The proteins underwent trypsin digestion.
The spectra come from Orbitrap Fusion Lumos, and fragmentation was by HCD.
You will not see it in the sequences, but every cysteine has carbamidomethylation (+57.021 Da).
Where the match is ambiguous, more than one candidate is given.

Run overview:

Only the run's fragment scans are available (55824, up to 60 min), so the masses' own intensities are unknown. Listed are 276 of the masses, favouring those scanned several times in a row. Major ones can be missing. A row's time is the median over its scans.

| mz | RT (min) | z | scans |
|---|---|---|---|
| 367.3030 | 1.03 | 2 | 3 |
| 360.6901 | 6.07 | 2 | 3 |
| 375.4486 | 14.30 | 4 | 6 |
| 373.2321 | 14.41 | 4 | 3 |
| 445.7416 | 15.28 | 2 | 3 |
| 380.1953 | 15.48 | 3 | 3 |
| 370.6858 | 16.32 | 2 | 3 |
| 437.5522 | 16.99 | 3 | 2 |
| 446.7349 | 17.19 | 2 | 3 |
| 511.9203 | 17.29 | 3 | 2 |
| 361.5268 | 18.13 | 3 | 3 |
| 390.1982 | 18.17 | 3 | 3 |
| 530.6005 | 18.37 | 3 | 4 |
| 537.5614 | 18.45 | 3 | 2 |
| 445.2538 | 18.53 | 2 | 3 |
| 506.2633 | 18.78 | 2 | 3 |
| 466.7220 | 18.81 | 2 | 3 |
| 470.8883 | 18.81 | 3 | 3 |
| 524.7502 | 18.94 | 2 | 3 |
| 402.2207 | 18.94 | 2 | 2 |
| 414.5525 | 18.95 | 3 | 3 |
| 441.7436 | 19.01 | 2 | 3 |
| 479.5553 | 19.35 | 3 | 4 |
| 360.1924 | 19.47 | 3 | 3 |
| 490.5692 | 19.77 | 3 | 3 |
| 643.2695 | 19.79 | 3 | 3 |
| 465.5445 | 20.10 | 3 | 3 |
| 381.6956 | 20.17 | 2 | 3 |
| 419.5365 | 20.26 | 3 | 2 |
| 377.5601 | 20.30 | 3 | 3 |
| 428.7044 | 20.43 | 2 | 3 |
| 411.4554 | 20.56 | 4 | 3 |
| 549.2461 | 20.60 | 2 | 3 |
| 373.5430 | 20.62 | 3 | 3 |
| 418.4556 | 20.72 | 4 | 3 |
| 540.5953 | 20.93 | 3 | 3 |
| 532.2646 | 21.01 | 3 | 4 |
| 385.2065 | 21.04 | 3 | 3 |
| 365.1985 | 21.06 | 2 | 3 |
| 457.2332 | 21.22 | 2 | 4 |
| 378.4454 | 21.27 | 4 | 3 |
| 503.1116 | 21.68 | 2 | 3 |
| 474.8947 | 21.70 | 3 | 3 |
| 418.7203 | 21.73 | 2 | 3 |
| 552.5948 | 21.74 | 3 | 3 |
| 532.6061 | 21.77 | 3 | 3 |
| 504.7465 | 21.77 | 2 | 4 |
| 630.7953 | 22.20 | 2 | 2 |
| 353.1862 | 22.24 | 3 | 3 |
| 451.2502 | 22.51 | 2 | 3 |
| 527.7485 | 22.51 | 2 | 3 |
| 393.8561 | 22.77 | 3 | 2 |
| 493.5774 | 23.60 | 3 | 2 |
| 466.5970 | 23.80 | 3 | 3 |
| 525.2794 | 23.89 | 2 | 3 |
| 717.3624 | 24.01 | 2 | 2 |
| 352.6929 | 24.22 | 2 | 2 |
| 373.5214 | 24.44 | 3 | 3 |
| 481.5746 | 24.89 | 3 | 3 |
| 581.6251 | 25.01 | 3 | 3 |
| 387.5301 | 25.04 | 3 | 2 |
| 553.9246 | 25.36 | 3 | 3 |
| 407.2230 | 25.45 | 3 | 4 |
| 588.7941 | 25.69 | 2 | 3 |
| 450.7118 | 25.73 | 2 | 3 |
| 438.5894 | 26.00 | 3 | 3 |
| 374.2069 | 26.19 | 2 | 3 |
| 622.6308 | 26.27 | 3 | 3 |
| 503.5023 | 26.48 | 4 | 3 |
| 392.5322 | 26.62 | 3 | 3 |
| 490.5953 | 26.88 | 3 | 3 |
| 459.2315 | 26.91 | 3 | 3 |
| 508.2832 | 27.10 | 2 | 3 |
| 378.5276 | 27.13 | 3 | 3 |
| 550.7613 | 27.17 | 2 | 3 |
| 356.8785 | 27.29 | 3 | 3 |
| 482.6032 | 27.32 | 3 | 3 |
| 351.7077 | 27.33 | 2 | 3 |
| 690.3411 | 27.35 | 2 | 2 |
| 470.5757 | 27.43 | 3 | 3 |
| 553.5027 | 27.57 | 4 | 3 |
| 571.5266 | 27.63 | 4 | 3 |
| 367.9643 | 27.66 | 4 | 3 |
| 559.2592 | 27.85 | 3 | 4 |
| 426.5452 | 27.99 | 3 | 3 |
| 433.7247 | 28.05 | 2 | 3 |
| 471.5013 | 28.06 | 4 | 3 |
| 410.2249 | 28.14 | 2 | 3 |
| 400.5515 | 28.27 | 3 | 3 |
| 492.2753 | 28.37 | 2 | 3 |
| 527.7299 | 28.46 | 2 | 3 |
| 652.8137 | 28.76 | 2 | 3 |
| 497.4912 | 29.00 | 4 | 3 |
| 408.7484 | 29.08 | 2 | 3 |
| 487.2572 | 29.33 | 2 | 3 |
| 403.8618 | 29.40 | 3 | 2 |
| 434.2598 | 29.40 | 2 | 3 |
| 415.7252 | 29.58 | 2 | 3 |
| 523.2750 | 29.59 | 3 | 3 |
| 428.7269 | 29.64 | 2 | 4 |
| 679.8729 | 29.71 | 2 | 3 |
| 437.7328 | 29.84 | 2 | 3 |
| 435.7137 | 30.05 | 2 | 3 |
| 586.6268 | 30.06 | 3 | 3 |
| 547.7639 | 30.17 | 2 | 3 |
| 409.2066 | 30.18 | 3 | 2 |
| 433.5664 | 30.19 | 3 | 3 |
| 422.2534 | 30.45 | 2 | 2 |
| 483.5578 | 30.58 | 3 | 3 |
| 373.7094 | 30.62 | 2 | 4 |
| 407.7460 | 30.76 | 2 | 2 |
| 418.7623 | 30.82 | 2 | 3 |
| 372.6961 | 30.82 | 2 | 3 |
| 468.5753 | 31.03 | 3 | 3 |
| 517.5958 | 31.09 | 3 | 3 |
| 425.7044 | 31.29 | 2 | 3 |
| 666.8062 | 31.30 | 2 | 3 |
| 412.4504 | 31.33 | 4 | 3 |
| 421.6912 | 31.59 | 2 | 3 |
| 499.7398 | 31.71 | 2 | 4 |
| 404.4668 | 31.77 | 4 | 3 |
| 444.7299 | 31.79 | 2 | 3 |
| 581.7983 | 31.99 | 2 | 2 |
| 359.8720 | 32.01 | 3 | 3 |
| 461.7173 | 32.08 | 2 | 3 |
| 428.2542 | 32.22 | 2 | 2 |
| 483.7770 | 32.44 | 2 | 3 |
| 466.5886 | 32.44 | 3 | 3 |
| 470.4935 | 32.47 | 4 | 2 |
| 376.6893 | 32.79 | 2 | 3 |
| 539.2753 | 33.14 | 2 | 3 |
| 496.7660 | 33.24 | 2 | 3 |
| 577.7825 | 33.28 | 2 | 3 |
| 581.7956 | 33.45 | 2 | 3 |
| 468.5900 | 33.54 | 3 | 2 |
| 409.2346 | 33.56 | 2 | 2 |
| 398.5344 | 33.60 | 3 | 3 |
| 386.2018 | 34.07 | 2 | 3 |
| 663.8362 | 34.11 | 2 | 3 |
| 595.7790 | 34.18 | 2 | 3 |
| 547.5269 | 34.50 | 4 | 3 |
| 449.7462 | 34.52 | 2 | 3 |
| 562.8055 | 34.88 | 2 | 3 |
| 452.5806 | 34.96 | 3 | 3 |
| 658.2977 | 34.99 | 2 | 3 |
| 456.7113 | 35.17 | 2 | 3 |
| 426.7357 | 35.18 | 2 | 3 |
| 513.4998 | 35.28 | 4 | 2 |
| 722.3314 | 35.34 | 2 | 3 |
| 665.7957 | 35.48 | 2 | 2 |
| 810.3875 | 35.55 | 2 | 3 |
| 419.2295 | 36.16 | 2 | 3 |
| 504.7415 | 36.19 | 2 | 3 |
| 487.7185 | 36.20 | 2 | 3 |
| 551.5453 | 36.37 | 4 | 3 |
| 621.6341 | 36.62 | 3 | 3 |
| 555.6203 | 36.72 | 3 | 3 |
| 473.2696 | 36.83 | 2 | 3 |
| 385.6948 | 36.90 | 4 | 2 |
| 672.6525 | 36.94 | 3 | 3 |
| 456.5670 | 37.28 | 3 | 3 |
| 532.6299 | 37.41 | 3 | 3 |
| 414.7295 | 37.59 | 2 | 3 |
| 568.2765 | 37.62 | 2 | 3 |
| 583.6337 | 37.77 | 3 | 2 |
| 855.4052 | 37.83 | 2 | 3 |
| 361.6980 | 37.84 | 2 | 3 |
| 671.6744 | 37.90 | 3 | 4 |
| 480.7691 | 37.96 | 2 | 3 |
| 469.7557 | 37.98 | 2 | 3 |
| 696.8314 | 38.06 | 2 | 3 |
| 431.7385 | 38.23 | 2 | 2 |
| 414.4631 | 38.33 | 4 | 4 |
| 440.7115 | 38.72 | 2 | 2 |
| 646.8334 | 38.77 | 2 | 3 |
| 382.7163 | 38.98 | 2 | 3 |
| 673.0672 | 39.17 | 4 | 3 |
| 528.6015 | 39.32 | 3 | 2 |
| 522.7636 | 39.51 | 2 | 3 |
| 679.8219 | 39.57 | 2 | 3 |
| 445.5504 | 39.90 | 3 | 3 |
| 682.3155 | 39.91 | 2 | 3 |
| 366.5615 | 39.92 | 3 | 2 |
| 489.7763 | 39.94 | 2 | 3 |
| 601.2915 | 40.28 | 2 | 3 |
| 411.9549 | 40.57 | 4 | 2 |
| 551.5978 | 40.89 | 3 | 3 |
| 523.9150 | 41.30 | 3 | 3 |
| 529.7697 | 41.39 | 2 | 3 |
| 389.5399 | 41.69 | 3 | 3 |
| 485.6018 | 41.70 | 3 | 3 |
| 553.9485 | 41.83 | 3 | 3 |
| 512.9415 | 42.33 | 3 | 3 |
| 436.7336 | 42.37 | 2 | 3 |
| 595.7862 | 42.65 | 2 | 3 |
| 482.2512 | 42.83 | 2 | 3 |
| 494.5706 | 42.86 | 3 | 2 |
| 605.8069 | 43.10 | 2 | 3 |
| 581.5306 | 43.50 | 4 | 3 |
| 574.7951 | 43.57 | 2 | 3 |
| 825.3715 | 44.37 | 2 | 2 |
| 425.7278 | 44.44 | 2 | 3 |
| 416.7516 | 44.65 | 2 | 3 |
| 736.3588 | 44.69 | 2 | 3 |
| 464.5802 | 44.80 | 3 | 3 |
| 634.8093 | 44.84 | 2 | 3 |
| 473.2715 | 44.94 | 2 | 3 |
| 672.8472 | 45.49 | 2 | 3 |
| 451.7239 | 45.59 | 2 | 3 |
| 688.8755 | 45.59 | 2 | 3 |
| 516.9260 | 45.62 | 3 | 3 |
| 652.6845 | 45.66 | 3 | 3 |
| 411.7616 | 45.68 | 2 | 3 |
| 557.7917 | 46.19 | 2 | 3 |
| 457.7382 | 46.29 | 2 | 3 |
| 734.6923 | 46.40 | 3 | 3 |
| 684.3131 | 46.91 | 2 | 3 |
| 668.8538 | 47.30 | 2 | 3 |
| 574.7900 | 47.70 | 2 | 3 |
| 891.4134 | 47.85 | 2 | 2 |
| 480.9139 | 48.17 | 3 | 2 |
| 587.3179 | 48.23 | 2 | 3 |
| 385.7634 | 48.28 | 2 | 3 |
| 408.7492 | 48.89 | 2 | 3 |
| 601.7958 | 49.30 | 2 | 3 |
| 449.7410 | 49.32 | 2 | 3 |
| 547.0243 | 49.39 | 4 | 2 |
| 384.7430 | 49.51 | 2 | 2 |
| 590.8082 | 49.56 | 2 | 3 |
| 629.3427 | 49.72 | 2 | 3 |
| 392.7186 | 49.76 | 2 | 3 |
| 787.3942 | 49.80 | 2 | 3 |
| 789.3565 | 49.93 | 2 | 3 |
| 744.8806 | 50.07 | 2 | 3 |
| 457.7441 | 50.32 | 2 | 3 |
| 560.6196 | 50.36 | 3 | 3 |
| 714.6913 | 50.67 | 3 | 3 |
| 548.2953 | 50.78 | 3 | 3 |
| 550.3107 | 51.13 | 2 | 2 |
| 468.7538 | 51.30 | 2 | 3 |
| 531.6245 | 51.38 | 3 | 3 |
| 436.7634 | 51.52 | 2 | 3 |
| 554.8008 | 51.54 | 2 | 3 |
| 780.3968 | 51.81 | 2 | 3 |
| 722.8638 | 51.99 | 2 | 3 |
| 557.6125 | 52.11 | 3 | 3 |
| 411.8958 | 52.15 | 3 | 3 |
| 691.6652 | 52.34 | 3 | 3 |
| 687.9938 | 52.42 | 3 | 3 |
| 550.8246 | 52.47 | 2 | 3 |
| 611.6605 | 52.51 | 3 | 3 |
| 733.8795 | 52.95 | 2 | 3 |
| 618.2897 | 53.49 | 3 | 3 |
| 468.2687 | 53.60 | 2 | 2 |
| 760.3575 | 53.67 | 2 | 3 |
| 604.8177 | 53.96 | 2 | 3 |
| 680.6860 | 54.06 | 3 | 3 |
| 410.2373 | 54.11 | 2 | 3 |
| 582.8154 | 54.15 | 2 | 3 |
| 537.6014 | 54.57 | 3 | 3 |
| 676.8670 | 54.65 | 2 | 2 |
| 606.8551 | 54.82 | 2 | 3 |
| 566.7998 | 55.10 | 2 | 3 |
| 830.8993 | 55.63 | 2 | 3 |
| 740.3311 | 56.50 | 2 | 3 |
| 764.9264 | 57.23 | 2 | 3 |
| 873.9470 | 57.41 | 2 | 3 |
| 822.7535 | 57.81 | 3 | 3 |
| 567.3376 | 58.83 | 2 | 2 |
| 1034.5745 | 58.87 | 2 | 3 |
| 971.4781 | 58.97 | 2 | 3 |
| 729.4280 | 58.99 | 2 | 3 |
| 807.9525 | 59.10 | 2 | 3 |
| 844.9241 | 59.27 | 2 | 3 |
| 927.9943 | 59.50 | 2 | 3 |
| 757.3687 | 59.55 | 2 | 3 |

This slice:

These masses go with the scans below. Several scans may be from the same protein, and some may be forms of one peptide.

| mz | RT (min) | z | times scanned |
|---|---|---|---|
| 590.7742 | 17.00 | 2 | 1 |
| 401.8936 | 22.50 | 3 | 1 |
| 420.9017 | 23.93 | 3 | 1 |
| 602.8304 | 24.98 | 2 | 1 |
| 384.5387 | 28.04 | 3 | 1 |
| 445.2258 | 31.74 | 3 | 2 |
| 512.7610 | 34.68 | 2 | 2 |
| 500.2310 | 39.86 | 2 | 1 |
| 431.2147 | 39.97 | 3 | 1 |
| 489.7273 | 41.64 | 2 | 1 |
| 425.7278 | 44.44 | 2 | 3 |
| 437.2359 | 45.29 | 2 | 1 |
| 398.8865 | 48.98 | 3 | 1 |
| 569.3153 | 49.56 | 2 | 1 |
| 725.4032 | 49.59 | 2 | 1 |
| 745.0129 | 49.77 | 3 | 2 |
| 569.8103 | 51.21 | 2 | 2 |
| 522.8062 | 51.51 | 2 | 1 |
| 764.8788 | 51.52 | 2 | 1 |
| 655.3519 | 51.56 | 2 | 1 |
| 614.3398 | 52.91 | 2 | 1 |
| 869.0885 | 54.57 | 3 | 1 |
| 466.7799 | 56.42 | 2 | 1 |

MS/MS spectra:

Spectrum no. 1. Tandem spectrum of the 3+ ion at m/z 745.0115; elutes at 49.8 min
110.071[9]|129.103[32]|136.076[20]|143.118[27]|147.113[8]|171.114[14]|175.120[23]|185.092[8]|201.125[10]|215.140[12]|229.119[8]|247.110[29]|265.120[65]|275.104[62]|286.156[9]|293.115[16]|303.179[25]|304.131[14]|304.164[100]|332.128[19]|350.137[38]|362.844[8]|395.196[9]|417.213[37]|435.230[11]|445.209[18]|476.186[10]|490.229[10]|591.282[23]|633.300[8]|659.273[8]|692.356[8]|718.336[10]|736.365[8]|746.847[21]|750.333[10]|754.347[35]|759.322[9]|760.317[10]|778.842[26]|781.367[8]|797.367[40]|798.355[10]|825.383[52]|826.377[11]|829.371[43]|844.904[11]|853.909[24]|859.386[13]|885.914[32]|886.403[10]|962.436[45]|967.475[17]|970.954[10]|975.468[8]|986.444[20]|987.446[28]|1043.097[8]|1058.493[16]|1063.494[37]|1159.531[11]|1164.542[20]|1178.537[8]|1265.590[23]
Peak identities: y1 +R 175.120, y2 +Q[Deamidated] 304.164, y4 +AD 490.229, y5 +T 591.282, y6 +Y 754.347, y7 +A 825.383, y8 +H 962.436, y9 +T 1063.494, y10 +T 1164.542, y11 +T 1265.590, y11^2+ 633.300, y13^2+ +SM[Oxidation] 750.333, y14^2+ +G 778.842, y15^2+ +T 829.371, y16^2+ +L 885.914, y18^2+ +GI 970.954, b2 +EY 293.115, b3 +G 350.137, y2-H2O 286.156, y13-CH4SO^2+ 718.336, y14-CH4SO^2+ 746.847, y15-CH4SO^2+ 797.367, y16-CH4SO^2+ 853.909, b2-H2O 275.104, b3-H2O 332.128, b4-H2O 445.209, a2 265.120, GI-CO internal 143.118, GI internal 171.114, LT internal 215.140, imm(H) 110.071, imm(Y) 136.076
Rank 1: EYGILTGSM[Oxidation]TTTHAYTADQ[Deamidated]R
Confidence: 98%
Alternatives: none in contention

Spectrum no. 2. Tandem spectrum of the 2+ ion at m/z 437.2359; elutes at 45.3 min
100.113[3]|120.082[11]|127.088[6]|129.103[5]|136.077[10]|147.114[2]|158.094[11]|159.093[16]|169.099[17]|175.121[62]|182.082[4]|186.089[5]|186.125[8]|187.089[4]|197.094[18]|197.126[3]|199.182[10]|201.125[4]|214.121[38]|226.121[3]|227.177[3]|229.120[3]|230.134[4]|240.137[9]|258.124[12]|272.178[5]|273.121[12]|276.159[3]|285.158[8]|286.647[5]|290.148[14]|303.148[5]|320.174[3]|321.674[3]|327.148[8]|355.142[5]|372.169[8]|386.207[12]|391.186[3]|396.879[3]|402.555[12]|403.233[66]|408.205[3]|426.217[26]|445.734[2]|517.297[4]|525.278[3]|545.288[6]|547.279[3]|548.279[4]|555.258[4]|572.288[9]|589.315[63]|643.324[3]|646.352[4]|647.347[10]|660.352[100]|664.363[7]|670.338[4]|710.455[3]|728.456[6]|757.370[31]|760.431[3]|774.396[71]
Peak identities: y1 +R 175.121, y2 +D 290.148, y3 +L 403.233, y4 +W 589.315, y5 +A 660.352, y6 +N 774.396, b2 +VN 214.121, b3 +A 285.158, y1-NH3 158.094, y2-NH3 273.121, y3-NH3 386.207, y4-NH3 572.288, y4-NH3^2+ 286.647, y5-NH3 643.324, y5-H2O^2+ 321.674, y6-NH3 757.370, b2-NH3 197.094, a2 186.125, NA internal 186.089, LD-CO internal 201.125, LD internal 229.120, AW internal 258.124, NAW internal 372.169, imm(W) 159.093
Rank 1: VNAWLDR
Confidence: 99%
Alternatives: none in contention

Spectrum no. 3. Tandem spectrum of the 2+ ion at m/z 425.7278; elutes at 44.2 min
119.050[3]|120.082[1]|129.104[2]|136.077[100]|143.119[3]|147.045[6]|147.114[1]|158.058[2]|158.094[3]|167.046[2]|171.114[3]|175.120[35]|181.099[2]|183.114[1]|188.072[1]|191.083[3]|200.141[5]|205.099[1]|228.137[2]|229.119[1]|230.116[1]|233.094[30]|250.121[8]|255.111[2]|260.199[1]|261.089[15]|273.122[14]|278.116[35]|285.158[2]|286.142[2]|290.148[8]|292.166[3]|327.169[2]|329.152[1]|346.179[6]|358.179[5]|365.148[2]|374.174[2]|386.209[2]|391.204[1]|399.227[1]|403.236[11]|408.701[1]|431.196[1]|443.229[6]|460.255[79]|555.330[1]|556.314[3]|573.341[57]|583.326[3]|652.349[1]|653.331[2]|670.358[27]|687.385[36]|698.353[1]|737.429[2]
Peak identities: y1 +R 175.120, y2 +D 290.148, y3 +I 403.236, y4 +G 460.255, y5 +I 573.341, y6 +N 687.385, b2 +YN 278.116, b3 +I 391.204, y1-NH3 158.094, y2-NH3 273.122, y3-NH3 386.209, y4-NH3 443.229, y5-H2O 555.330, y5-NH3 556.314, y6-NH3 670.358, b2-NH3 261.089, b3-NH3 374.174, b4-NH3 431.196, a2 250.121, IG-CO internal 143.119, IG internal 171.114, NI-CO internal 200.141, NI internal 228.137, ID internal 229.119, NIG internal 285.158, GID internal 286.142, IGID internal 399.227, imm(Y) 136.077
Rank 1: YNIGIDR
Confidence: 99%
Alternatives: none in contention

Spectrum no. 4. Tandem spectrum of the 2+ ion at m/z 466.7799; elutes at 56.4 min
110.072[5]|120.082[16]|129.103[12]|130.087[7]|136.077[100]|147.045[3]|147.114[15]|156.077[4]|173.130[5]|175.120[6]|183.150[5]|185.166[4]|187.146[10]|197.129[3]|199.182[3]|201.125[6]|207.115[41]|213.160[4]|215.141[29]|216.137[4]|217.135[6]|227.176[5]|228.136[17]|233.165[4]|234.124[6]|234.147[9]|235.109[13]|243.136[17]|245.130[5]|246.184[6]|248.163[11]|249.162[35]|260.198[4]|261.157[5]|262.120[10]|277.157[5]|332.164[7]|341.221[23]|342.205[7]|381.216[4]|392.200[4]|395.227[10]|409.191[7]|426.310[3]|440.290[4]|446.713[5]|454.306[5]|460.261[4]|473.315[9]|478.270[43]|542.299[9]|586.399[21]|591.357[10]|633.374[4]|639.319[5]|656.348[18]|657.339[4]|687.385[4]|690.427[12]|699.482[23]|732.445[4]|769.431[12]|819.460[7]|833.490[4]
Peak identities: y1 +K 147.114, y2 +S 234.147, y3 +F 381.216, y4 +P 478.270, y5 +L 591.357, y6 +V 690.427, y7 +E 819.460, b2 +LE 243.136, b3 +V 342.205, y1-H2O 129.103, y1-NH3 130.087, y2-H2O 216.137, y4-H2O 460.261, a2 215.141, PFS internal 332.164, imm(F) 120.082
Rank 1: LEVLPFSK
Confidence: 99%
Alternatives: none in contention

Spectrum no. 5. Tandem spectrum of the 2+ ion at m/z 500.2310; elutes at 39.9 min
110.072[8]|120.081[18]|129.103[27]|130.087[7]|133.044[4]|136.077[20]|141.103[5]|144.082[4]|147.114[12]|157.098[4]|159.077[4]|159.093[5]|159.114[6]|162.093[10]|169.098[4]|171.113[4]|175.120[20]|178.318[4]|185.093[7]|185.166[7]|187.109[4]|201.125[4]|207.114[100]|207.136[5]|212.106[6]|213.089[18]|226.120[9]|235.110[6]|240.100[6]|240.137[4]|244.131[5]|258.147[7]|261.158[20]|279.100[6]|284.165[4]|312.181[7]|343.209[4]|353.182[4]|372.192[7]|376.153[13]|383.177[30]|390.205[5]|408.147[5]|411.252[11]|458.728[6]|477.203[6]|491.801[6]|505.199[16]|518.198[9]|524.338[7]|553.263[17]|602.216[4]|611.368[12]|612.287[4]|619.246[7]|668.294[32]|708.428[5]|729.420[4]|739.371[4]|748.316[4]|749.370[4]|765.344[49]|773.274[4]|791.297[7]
Peak identities: y1 +K 147.114, y2 +N 261.158, y3 +E 390.205, y4 +Y 553.263, y5 +D 668.294, y6 +P 765.344, y6^2+ 383.177, b2 +SF 235.110, y1-H2O 129.103, y1-NH3 130.087, y2-NH3 244.131, y3-H2O 372.192, y6-NH3 748.316, a2 207.114, PD-CO internal 185.093, PD internal 213.089, DY internal 279.100, PDY internal 376.153, PDYE internal 505.199, imm(F) 120.081, imm(Y) 136.077
Rank 1: SFPDYENK
Confidence: 99%
Alternatives: none in contention

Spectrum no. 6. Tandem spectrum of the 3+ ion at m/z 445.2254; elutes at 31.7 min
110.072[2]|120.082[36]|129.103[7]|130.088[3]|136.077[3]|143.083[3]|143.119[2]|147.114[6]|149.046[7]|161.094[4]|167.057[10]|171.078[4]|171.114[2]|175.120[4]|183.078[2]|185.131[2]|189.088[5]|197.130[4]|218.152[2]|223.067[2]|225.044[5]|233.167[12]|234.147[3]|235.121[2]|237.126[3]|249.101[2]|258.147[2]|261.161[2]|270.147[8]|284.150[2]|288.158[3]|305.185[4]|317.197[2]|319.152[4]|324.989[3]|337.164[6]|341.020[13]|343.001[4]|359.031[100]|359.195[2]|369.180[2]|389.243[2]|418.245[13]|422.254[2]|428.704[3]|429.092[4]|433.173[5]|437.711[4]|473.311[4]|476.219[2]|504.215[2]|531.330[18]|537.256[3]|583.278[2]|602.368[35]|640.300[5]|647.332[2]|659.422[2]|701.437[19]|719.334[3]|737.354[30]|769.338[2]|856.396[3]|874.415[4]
Peak identities: y1 +K 147.114, y2 +S 234.147, y3 +A 305.185, y5 +YD 583.278, y6 +G 640.300, y7 +P 737.354, y7^2+ 369.180, y8 +H 874.415, y8^2+ 437.711, y10^2+ +AQ 537.256, b2 +FL 261.161, y1-H2O 129.103, y1-NH3 130.088, y3-NH3 288.158, y8-H2O 856.396, y8-H2O^2+ 428.704, a2 233.167, AQH internal 337.164, PGYD internal 433.173, PGYDA internal 504.215, imm(H) 110.072, imm(F) 120.082, imm(Y) 136.077
Rank 1: FLAQHPGYDASK
Confidence: 99%
Alternatives: none in contention
Probable second peptide in the scan: STVALTAAR, 2+, precursor 445.26. Ions: y1 175.120, b2 189.088, y3 317.197, b4 359.195, y4 418.245, y5 531.330, y6 602.368, y7 701.437

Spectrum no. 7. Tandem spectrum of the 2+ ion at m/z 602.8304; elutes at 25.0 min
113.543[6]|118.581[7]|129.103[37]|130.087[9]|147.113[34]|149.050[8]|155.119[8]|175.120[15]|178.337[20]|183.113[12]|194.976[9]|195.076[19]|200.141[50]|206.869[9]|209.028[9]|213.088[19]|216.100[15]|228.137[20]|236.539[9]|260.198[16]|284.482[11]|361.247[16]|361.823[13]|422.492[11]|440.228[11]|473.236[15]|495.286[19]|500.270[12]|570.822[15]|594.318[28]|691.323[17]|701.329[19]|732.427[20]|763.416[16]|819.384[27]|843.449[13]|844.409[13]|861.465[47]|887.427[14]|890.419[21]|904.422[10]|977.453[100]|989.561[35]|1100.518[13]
Peak identities: y1 +K 147.113, y2 +I 260.198, y3 +T 361.247, y6 +Q[Deamidated]EI 732.427, y7 +E 861.465, y8 +K 989.561, y8^2+ 495.286, b2 +TN 216.100, b4 +KE 473.236, b7 +Q[Deamidated]EI 844.409, y1-H2O 129.103, y1-NH3 130.087, y7-H2O 843.449, precursor-NH3^2+ 594.318
Rank 1: TNKEQ[Deamidated]EITIK
Confidence: 95%
Alternatives: none in contention

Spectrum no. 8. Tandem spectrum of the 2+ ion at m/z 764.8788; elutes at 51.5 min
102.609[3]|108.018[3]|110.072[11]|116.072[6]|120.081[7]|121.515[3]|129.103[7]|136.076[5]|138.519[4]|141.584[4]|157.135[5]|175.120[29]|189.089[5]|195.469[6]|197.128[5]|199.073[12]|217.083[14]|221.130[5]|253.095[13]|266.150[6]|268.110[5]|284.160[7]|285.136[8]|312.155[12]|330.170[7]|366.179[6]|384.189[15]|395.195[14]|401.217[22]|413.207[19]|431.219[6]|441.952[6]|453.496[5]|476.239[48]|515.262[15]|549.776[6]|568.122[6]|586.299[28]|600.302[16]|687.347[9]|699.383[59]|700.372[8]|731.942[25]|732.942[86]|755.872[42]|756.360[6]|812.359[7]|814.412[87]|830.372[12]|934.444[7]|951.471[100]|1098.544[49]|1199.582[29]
Peak identities: y1 +R 175.120, y3 +PE 401.217, y4 +N 515.262, y5 +A 586.299, y6 +I 699.383, y7 +D 814.412, y8 +H 951.471, y8^2+ 476.239, y9 +F 1098.544, y9^2+ 549.776, y10 +T 1199.582, y10^2+ 600.302, b2 +ES 217.083, b3 +L 330.170, b4 +T 431.219, b7 +FHD 830.372, y3-NH3 384.189, y8-NH3 934.444, b2-H2O 199.073, b3-H2O 312.155, b4-H2O 413.207, b7-H2O 812.359, a2 189.089, precursor-H2O^2+ 755.872, precursor-NH3^2+ 756.360, HD internal 253.095, FH internal 285.136, HDI internal 366.179, imm(H) 110.072, imm(F) 120.081
Rank 1: ESLTFHDIANPER
Confidence: 99%
Alternatives: none in contention

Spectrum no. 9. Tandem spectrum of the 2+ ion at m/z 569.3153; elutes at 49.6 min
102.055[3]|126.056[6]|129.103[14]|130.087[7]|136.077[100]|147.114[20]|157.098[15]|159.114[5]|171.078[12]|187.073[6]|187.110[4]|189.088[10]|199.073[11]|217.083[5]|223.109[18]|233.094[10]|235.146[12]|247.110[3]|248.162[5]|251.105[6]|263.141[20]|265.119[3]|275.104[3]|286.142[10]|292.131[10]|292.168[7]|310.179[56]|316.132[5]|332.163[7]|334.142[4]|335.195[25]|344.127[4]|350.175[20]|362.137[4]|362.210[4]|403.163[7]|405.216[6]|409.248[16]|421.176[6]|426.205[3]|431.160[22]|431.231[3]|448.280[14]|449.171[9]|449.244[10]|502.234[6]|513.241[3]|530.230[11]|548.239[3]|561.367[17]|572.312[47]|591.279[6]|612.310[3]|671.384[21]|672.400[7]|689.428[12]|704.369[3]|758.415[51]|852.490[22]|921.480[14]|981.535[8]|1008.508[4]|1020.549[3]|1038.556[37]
Peak identities: y1 +K 147.114, y2 +T 248.162, y3 +S 335.195, y4 +I 448.280, y5 +L 561.367, y6 +Q 689.428, y7 +Y 852.490, y8 +E 981.535, y9 +G 1038.556, b2 +VG 157.098, b3 +E 286.142, y1-NH3 130.087, y6-NH3 672.400, y9-H2O 1020.549, a2 129.103, EYQ-H2O internal 403.163, YQL internal 405.216, EYQ internal 421.176, imm(E) 102.055, imm(Y) 136.077
Rank 1: VGEYQLISTK
Confidence: 99%
Alternatives: none in contention
Probable second peptide in the scan: ESYSVYVYK, 2+, precursor 569.28. Ions: b2 217.083, y2 310.179, y3 409.248, y4 572.312, y5 671.384, y6 758.415, y7 921.480, y8 1008.508

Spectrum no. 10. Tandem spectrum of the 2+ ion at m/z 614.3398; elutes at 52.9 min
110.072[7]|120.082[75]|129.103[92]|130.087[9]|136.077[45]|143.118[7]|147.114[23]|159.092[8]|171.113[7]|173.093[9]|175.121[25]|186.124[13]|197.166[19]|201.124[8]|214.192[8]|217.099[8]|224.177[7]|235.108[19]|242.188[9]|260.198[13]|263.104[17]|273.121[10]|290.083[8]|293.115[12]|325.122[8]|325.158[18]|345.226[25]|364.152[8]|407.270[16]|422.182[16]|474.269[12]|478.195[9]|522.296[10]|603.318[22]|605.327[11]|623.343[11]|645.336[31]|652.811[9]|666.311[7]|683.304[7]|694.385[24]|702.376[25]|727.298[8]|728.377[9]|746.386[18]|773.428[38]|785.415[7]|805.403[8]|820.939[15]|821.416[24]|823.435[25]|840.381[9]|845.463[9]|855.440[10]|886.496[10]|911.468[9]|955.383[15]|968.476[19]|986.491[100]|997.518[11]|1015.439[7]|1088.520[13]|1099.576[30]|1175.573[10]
Peak identities: y1 +K 147.114, y2 +L 260.198, y3 +F 407.270, y4 +D 522.296, y5 +T 623.343, y6 +A 694.385, y7 +E 823.435, y8 +Y 986.491, y9 +I 1099.576, b2 +KI 242.188, b5 +YEA 605.327, b7 +TD 821.416, b8 +F 968.476, y1-H2O 129.103, y1-NH3 130.087, y7-H2O 805.403, b2-H2O 224.177, a2 214.192, AT internal 173.093, DF-CO internal 235.108, DF internal 263.104, YE internal 293.115, YEA internal 364.152, imm(F) 120.082, imm(Y) 136.077
Rank 1: KIYEATDFLK
Confidence: 99%
Alternatives: none in contention

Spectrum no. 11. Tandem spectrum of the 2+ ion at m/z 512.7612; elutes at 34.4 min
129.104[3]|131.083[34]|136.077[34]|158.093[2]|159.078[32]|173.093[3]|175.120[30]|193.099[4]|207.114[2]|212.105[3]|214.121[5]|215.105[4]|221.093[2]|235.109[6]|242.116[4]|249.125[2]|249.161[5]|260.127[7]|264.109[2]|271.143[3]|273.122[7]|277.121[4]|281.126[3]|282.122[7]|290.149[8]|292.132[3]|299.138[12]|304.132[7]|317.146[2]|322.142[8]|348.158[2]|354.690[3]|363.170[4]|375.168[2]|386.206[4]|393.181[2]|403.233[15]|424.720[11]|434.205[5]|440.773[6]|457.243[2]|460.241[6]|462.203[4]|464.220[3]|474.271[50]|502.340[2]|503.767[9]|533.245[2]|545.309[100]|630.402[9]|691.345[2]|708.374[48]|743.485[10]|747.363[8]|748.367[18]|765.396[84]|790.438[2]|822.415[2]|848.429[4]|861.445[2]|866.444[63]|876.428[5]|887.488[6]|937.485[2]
Peak identities: y1 +R 175.120, y2 +D 290.149, y3 +I 403.233, y4 +A 474.271, y5 +A 545.309, y6 +Y 708.374, y6^2+ 354.690, y7 +G 765.396, y8 +T 866.444, y9 +A 937.485, b2 +SA 159.078, b3 +T 260.127, b4 +G 317.146, y1-NH3 158.093, y2-NH3 273.122, y3-NH3 386.206, y4-NH3 457.243, y6-NH3 691.345, y7-NH3 748.367, y8-H2O 848.429, y8-H2O^2+ 424.720, y9-H2O^2+ 460.241, b3-H2O 242.116, b4-H2O 299.138, b5-H2O 462.203, b6-H2O 533.245, a2 131.083, AT internal 173.093, GY-CO internal 193.099, YA-CO internal 207.114, GY internal 221.093, YA internal 235.109, GYA internal 292.132, TGY-H2O internal 304.132, TGY internal 322.142, GYAA internal 363.170, ATGY internal 393.181, imm(Y) 136.077
Rank 1: SATGYAAIDR
Confidence: 99%
Alternatives: none in contention

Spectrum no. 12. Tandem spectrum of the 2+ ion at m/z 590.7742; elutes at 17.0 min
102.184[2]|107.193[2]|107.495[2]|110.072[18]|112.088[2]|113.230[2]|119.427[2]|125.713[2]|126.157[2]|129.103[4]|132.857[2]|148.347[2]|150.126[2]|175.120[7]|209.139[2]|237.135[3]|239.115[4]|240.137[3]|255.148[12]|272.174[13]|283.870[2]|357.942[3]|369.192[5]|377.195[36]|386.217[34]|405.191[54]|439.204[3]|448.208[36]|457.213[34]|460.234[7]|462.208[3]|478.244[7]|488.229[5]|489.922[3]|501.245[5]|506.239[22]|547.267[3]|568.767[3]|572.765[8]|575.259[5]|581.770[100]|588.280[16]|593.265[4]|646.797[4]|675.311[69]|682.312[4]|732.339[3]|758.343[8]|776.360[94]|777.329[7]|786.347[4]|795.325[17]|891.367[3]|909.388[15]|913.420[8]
Peak identities: y1 +R 175.120, y2 +P 272.174, y3 +N 386.217, y4 +D 501.245, y5 +S 588.280, y6 +S 675.311, y7 +T 776.360, y8 +H 913.420, y8^2+ 457.213, b4 405.191, b5 +T 506.239, b8 +SSD 795.325, y2-NH3 255.148, y3-NH3 369.192, y7-H2O 758.343, y8-H2O^2+ 448.208, b5-H2O 488.229, b6-H2O 575.259, b8-H2O 777.329, b9-H2O 891.367, a3 240.137, a4 377.195, a5 478.244, precursor-H2O^2+ 581.770, VH internal 237.135, HT internal 239.115, imm(H) 110.072, imm(R-NH3) 112.088
Rank 1: [Gln->pyro-Glu]-QGVHTSSDNPR
Confidence: 99%
Alternatives: none in contention

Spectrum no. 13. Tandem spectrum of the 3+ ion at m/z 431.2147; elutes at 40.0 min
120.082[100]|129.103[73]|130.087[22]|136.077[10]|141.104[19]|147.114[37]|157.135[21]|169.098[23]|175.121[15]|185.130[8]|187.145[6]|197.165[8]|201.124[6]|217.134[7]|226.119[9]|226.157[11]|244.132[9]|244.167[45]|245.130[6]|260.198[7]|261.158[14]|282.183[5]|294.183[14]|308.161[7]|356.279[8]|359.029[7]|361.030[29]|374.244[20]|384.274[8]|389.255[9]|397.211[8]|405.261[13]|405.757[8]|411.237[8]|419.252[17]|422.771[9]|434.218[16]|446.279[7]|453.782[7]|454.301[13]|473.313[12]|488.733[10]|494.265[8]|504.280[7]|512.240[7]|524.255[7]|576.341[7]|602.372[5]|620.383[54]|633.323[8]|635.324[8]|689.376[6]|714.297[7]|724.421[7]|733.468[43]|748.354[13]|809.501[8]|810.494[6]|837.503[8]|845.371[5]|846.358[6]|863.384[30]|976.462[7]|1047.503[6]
Peak identities: y1 +K 147.114, y2 +N 261.158, y3 +K 389.255, y4 +D 504.280, y5 +E 633.323, y6 +D 748.354, y7 +D 863.384, y8 +L 976.462, y8^2+ 488.733, y9 +A 1047.503, y9^2+ 524.255, b2 +FP 245.130, y1-H2O 129.103, y1-NH3 130.087, y2-NH3 244.132, y5-H2O^2+ 308.161, y7-H2O 845.371, y7-NH3 846.358, b4-H2O 411.237, a2 217.134, PAL internal 282.183, PALD internal 397.211, PALDD internal 512.240, imm(F) 120.082
Rank 1: FPALDDEDKNK
Confidence: 99%
Alternatives: none in contention

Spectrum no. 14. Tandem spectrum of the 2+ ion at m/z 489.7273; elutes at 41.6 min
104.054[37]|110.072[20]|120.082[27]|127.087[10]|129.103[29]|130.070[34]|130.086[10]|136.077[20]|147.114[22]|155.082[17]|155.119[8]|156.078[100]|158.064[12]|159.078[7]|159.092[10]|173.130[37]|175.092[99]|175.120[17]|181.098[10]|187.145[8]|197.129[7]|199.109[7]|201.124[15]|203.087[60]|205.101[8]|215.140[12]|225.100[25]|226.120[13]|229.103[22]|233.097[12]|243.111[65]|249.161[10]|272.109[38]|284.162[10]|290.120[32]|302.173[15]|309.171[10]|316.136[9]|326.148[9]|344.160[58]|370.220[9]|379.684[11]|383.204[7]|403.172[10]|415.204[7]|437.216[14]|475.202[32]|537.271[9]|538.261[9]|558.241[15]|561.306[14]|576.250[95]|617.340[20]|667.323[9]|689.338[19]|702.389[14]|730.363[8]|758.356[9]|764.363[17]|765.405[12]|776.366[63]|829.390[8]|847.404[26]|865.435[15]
Peak identities: y1 +H 156.078, y2 +S 243.111, y3 +T 344.160, y4 +M 475.202, y5 +T 576.250, y6 +I 689.338, y7 +S 776.366, y8 +A 847.404, b2 +MA 203.087, b3 +S 290.120, y2-H2O 225.100, y3-H2O 326.148, y5-H2O 558.241, y7-H2O 758.356, y7-H2O^2+ 379.684, y8-H2O 829.390, y8-H2O^2+ 415.204, b3-H2O 272.109, a2 175.092, AS internal 159.078, SI-CO internal 173.130, IT-CO internal 187.145, IT-H2O internal 197.129, SI internal 201.124, TM-CO internal 205.101, IT internal 215.140, TM internal 233.097, SIT-H2O internal 284.162, SIT internal 302.173, imm(M) 104.054, imm(H) 110.072
Rank 1: MASITMTSH
Confidence: 99%
Alternatives: none in contention

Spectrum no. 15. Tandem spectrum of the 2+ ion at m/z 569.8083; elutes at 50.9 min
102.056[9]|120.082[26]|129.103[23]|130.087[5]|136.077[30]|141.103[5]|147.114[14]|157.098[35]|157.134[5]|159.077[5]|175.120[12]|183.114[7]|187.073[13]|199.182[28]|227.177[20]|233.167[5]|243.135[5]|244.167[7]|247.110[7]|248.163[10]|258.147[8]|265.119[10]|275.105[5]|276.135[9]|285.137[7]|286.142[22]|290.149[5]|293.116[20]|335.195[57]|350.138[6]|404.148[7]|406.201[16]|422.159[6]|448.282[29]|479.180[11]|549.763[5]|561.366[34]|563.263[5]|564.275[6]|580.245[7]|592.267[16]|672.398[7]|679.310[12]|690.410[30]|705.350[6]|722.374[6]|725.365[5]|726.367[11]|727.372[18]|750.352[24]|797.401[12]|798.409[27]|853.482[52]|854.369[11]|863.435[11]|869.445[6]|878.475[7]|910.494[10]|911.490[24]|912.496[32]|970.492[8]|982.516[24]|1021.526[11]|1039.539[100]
Against scan 9, this peptide measures about 0.99 Da heavier. The peaks in common include that scan's b2, b3, y1, y2, y3, y4 and y5. Shifted by that mass: that scan's y6 to 690.410, y7 to 853.482, y8 to 982.516, y9 to 1039.539.
Peak identities: y1 +K 147.114, y2 +T 248.163, y3 +S 335.195, y4 +I 448.282, y5 +L 561.366, y6 +Q[Deamidated] 690.410, y7 +Y 853.482, y8 +E 982.516, y9 +G 1039.539, b2 +VG 157.098, b3 +E 286.142, y1-NH3 130.087, y6-H2O 672.398, y9-H2O 1021.526, a2 129.103, a3 258.147, GE-CO internal 159.077, GE internal 187.073, LI-CO internal 199.182, LI internal 227.177, Q[Deamidated]L internal 243.135, EY-CO internal 265.119, EY-H2O internal 275.105, EY internal 293.116, GEY internal 350.138, EYQ[Deamidated]-H2O internal 404.148, YQ[Deamidated]L internal 406.201, EYQ[Deamidated] internal 422.159, GEYQ[Deamidated] internal 479.180, imm(E) 102.056, imm(Y) 136.077
Rank 1: VGEYQ[Deamidated]LISTK
Confidence: 99%
Alternatives: none in contention

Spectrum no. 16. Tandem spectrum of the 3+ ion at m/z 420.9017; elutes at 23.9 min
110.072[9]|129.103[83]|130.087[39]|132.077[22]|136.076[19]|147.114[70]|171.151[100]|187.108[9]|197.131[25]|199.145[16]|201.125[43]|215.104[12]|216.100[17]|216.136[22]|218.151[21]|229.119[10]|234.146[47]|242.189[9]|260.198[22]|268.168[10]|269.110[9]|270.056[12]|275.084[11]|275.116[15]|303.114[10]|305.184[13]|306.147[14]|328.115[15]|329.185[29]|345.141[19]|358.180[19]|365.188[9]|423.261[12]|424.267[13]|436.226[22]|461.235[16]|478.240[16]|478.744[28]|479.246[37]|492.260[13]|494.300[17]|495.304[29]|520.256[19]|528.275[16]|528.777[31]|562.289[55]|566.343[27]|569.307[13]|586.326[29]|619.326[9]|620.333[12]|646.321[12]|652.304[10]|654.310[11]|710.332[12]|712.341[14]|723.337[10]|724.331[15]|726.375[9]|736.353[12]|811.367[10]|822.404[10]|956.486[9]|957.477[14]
Peak identities: y1 +K 147.114, y2 +A 218.151, y4 +NE 461.235, y5 +T 562.289, b2 +KL 242.189, b5 +SQE 586.326, y1-H2O 129.103, y1-NH3 130.087, y2-NH3 201.125, y3-H2O 329.185, b5-NH3 569.307, SQE internal 345.141
Rank 1: KLSQEITNEAK
Confidence: 99%
Alternatives: none in contention

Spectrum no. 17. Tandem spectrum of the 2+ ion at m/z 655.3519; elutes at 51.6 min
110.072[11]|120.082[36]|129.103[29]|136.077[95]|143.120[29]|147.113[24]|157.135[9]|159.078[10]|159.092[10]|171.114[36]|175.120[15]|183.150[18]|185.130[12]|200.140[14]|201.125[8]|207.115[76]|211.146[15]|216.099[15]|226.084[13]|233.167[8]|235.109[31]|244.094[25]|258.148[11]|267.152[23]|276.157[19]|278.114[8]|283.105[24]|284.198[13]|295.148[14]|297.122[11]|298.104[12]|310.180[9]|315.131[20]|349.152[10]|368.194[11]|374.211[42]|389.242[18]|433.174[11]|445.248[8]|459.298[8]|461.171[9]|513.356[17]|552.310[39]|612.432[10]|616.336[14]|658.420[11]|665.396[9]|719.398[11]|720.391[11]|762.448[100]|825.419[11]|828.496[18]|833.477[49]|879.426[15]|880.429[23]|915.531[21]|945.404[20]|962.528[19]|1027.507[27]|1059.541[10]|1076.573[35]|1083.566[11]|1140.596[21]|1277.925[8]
Peak identities: y1 +K 147.113, y2 +E 276.157, y3 +I 389.242, y4 +Y 552.310, y5 +I 665.396, y6 +P 762.448, y7 +A 833.477, b2 +AY 235.109, b3 +N 349.152, y1-H2O 129.103, y2-H2O 258.148, a2 207.115, PIY internal 374.211, APIY internal 445.248, PIYIE internal 616.336, imm(Y) 136.077
Rank 1: AYNQAPIYIEK
Confidence: 99%
Alternatives: none in contention

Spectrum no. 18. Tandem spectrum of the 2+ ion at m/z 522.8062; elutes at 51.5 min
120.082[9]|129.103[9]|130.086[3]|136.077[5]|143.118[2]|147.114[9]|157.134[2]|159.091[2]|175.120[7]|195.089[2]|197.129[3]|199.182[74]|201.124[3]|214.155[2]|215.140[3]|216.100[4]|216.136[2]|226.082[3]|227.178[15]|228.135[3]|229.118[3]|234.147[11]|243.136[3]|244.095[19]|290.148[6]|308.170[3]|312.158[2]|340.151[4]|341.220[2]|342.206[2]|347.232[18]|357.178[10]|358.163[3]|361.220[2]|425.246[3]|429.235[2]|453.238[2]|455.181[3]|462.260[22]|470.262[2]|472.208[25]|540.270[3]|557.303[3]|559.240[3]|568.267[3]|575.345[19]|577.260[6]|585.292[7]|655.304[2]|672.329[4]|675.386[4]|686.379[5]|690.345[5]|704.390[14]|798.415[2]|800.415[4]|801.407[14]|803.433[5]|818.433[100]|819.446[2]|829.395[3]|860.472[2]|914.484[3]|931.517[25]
Peak identities: y1 +K 147.114, y2 +S 234.147, y3 +L 347.232, y4 +D 462.260, y5 +I 575.345, y6 +E 704.390, y7 +N 818.433, y8 +I 931.517, b2 +II 227.178, b3 +N 341.220, b4 +E 470.262, y1-H2O 129.103, y1-NH3 130.086, y2-H2O 216.136, y6-H2O 686.379, y7-H2O 800.415, y7-NH3 801.407, y8-NH3 914.484, b4-NH3 453.238, a2 199.182, LS internal 201.124, EI-CO internal 215.140, NE-CO internal 216.100, NE-H2O internal 226.082, IN internal 228.135, ID internal 229.118, EI internal 243.136, NE internal 244.095, EID-H2O internal 340.151, IDL internal 342.206, INE internal 357.178, EID internal 358.163, IDLS internal 429.235, NEID internal 472.208
Rank 1: IINEIDLSK
Confidence: 99%
Alternatives: none in contention

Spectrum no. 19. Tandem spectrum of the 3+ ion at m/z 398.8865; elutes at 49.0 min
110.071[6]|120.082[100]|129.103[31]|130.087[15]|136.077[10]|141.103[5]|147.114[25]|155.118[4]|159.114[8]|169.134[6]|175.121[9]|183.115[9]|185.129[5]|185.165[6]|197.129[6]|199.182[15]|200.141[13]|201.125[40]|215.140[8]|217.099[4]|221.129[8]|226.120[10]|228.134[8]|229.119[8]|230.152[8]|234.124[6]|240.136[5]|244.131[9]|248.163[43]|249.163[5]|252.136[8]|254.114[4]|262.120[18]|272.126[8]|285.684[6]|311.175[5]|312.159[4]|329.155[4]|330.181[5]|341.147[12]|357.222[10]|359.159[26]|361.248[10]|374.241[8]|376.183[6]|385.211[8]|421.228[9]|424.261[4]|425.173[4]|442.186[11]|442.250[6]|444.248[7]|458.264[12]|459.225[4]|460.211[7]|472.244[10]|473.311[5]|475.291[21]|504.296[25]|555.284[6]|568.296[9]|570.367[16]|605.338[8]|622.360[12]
Peak identities: y1 +K 147.114, y2 +T 248.163, y3 +I 361.248, y4 +N 475.291, y5 +F 622.360, b2 +DK 244.131, b3 +D 359.159, b4 +I 472.244, y1-H2O 129.103, y1-NH3 130.087, y2-H2O 230.152, y4-NH3 458.264, y5-NH3 605.338, b2-H2O 226.120, b3-H2O 341.147, b5-H2O 555.284, a4 444.248, IT-H2O internal 197.129, NI-CO internal 200.141, DI-CO internal 201.125, IT internal 215.140, NI internal 228.134, DI internal 229.119, FN-CO internal 234.124, FN internal 262.120, imm(F) 120.082
Rank 1: DKDITFNITK
Confidence: 99%
Alternatives: none in contention

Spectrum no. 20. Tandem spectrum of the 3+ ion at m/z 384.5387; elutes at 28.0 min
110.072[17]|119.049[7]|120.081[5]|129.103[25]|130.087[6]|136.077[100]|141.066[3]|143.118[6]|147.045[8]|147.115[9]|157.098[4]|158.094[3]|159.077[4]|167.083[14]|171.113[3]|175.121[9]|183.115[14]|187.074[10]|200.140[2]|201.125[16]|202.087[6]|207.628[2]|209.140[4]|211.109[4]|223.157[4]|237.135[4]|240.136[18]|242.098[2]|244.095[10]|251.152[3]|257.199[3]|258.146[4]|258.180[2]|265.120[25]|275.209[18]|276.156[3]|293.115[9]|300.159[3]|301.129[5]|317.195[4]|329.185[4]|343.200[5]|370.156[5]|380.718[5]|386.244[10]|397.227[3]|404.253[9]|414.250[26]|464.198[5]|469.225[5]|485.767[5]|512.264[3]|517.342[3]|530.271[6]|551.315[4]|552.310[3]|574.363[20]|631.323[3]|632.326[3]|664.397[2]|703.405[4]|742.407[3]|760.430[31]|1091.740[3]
Peak identities: y1 +K 147.115, y2 +K 275.209, y3 +E 404.253, y4 +I 517.342, y5 +G 574.363, y6 +E 703.405, y7 +G 760.430, y7^2+ 380.718, b2 +YE 293.115, y1-H2O 129.103, y1-NH3 130.087, y2-H2O 257.199, y2-NH3 258.180, y3-H2O 386.244, y6-H2O^2+ 343.200, y7-H2O 742.407, y9-H2O^2+ 485.767, a2 265.120, GI-CO internal 143.118, VG internal 157.098, GE-CO internal 159.077, GI internal 171.113, GE internal 187.074, EK-H2O internal 240.136, GEG internal 244.095, EK internal 258.146, EGI internal 300.159, imm(Y) 136.077
Rank 1: YEVGEGIEKK
Confidence: 99%
Alternatives: none in contention
Probable second peptide in the scan: QMQVLHPAAR, 3+, precursor 384.21. Ions: y1 175.121, y3 317.195, y4 414.250, y5 551.315, y6 664.397

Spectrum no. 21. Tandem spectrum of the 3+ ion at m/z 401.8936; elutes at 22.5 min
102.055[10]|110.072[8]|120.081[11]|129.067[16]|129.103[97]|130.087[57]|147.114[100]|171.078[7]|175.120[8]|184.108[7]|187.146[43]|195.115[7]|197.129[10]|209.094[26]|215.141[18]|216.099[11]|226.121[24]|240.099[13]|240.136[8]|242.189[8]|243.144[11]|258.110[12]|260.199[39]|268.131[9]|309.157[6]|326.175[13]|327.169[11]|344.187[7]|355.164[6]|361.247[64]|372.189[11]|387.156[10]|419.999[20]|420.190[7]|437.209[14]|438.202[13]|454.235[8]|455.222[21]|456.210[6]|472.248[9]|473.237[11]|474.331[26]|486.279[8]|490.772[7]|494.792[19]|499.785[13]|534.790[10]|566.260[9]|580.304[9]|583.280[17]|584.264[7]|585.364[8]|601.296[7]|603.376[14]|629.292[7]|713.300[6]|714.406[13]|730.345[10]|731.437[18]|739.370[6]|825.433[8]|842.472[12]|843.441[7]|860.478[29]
Relative to scan 7, this peptide measures about 0.99 Da lighter. Shared peaks include scan 7's b2, b4, y1, y2 and y3. Moved by the same mass, divided by the ion's charge: that scan's y6 to 731.437, y7 to 860.478, y8^2+ to 494.792.
Peak identities: y1 +K 147.114, y2 +I 260.199, y3 +T 361.247, y4 +I 474.331, y5 +E 603.376, y6 +Q 731.437, y7 +E 860.478, y8^2+ +K 494.792, b2 +TN 216.099, b4 +KE 473.237, b5 +Q 601.296, b6 +E 730.345, y1-H2O 129.103, y1-NH3 130.087, y2-H2O 242.189, y5-H2O 585.364, y6-NH3 714.406, y7-H2O 842.472, y7-NH3 843.441, y8-NH3^2+ 486.279, b3-NH3 327.169, b4-H2O 455.222, b4-NH3 456.210, b5-H2O 583.280, b5-NH3 584.264, IT-CO internal 187.146, IT-H2O internal 197.129, IT internal 215.141, EQ-H2O internal 240.099, EQ internal 258.110, EIT-H2O internal 326.175, EIT internal 344.187, NKE internal 372.189, EQE internal 387.156, imm(E) 102.055
Rank 1: TNKEQEITIK
Confidence: 99%
Alternatives: none in contention

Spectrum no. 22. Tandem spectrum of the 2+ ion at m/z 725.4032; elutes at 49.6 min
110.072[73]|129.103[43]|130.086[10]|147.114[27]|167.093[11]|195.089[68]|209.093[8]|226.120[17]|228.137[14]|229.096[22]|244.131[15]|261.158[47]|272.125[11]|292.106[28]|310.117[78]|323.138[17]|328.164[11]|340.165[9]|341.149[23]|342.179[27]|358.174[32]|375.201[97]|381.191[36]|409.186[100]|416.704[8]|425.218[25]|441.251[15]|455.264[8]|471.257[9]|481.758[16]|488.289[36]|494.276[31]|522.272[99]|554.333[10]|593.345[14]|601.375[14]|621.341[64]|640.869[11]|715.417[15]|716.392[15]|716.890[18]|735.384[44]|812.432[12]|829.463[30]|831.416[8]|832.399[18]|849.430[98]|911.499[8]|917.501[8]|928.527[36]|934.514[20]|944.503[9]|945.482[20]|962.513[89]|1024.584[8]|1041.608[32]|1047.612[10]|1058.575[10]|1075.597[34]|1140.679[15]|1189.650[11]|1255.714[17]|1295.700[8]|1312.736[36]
Peak identities: y1 +K 147.114, y2 +N 261.158, y3 +N 375.201, y4 +I 488.289, y5 +L 601.375, y6 +N 715.417, y7 +N 829.463, y8 +V 928.527, y9 +I 1041.608, y10 +V 1140.679, y11 +D 1255.714, y12 +G 1312.736, b2 +HG 195.089, b3 +D 310.117, b4 +V 409.186, b5 +I 522.272, b6 +V 621.341, b7 +N 735.384, b8 +N 849.430, b8^2+ 425.218, b9 +L 962.513, b9^2+ 481.758, b10 +I 1075.597, b11 +N 1189.650, y1-H2O 129.103, y1-NH3 130.086, y2-NH3 244.131, y3-NH3 358.174, y4-NH3 471.257, y7-NH3 812.432, y8-NH3 911.499, y9-NH3 1024.584, y12-NH3 1295.700, b3-H2O 292.106, b8-H2O 831.416, b8-NH3 832.399, b8-NH3^2+ 416.704, b9-H2O 944.503, b9-NH3 945.482, b10-NH3 1058.575, a2 167.093, a4 381.191, a5 494.276, a6 593.345, a9 934.514, precursor-H2O^2+ 716.392, precursor-NH3^2+ 716.890, NL internal 228.137, NN internal 229.096, GDV internal 272.125, VNN internal 328.164, NNL internal 342.179, IVNN internal 441.251, NNLI internal 455.264, imm(H) 110.072
Rank 1: HGDVIVNNLINNK
Confidence: 99%
Alternatives: none in contention

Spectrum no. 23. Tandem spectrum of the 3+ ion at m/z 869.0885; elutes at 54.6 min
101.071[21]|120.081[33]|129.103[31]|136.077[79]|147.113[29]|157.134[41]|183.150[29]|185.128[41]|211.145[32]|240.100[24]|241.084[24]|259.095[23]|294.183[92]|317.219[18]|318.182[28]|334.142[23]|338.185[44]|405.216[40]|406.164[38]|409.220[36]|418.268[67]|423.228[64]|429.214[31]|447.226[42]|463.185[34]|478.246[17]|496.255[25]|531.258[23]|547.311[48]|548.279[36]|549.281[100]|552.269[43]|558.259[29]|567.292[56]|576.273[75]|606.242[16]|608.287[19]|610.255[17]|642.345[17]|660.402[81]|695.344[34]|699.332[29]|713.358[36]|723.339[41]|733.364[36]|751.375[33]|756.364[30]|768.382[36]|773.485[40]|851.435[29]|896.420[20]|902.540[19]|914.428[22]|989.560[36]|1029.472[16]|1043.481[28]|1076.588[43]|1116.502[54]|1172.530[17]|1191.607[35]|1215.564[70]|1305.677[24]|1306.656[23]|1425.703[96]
Peak identities: y1 +K 147.113, y3 +GI 317.219, y4 +T 418.268, y5 +E 547.311, y6 +L 660.402, y7 +I 773.485, y9 +SE 989.560, y10 +S 1076.588, y11 +D 1191.607, y12 +N 1305.677, b3 +SIH 338.185, b4 +A 409.220, b5 +S 496.255, b6 +A 567.292, b8 +PS 751.375, b9 +Y 914.428, b10 +E 1043.481, b11 +E 1172.530, y1-H2O 129.103, b5-H2O 478.246, b6-H2O 549.281, b8-H2O 733.364, b9-H2O 896.420, PSYEE internal 606.242, imm(Q) 101.071, imm(Y) 136.077
Rank 1: SIHASAPSYEEQNDSSEILETGIK
Confidence: 99%
Alternatives: none in contention

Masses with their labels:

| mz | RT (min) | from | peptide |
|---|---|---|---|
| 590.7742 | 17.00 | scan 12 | [Gln->pyro-Glu]-QGVHTSSDNPR |
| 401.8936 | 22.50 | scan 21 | TNKEQEITIK |
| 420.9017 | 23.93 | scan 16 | KLSQEITNEAK |
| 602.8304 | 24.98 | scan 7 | TNKEQ[Deamidated]EITIK |
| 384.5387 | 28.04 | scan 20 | YEVGEGIEKK |
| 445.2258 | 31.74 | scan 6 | FLAQHPGYDASK |
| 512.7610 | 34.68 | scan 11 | SATGYAAIDR |
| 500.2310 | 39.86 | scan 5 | SFPDYENK |
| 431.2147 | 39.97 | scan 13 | FPALDDEDKNK |
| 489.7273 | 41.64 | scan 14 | MASITMTSH |
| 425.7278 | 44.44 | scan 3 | YNIGIDR |
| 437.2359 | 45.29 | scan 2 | VNAWLDR |
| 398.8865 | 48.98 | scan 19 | DKDITFNITK |
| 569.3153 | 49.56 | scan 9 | VGEYQLISTK |
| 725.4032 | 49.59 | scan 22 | HGDVIVNNLINNK |
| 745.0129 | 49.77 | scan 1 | EYGILTGSM[Oxidation]TTTHAYTADQ[Deamidated]R |
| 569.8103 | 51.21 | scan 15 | VGEYQ[Deamidated]LISTK |
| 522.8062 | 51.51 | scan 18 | IINEIDLSK |
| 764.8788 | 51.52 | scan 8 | ESLTFHDIANPER |
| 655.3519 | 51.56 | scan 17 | AYNQAPIYIEK |
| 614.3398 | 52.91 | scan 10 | KIYEATDFLK |
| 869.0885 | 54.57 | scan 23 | SIHASAPSYEEQNDSSEILETGIK |
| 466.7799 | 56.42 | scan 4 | LEVLPFSK |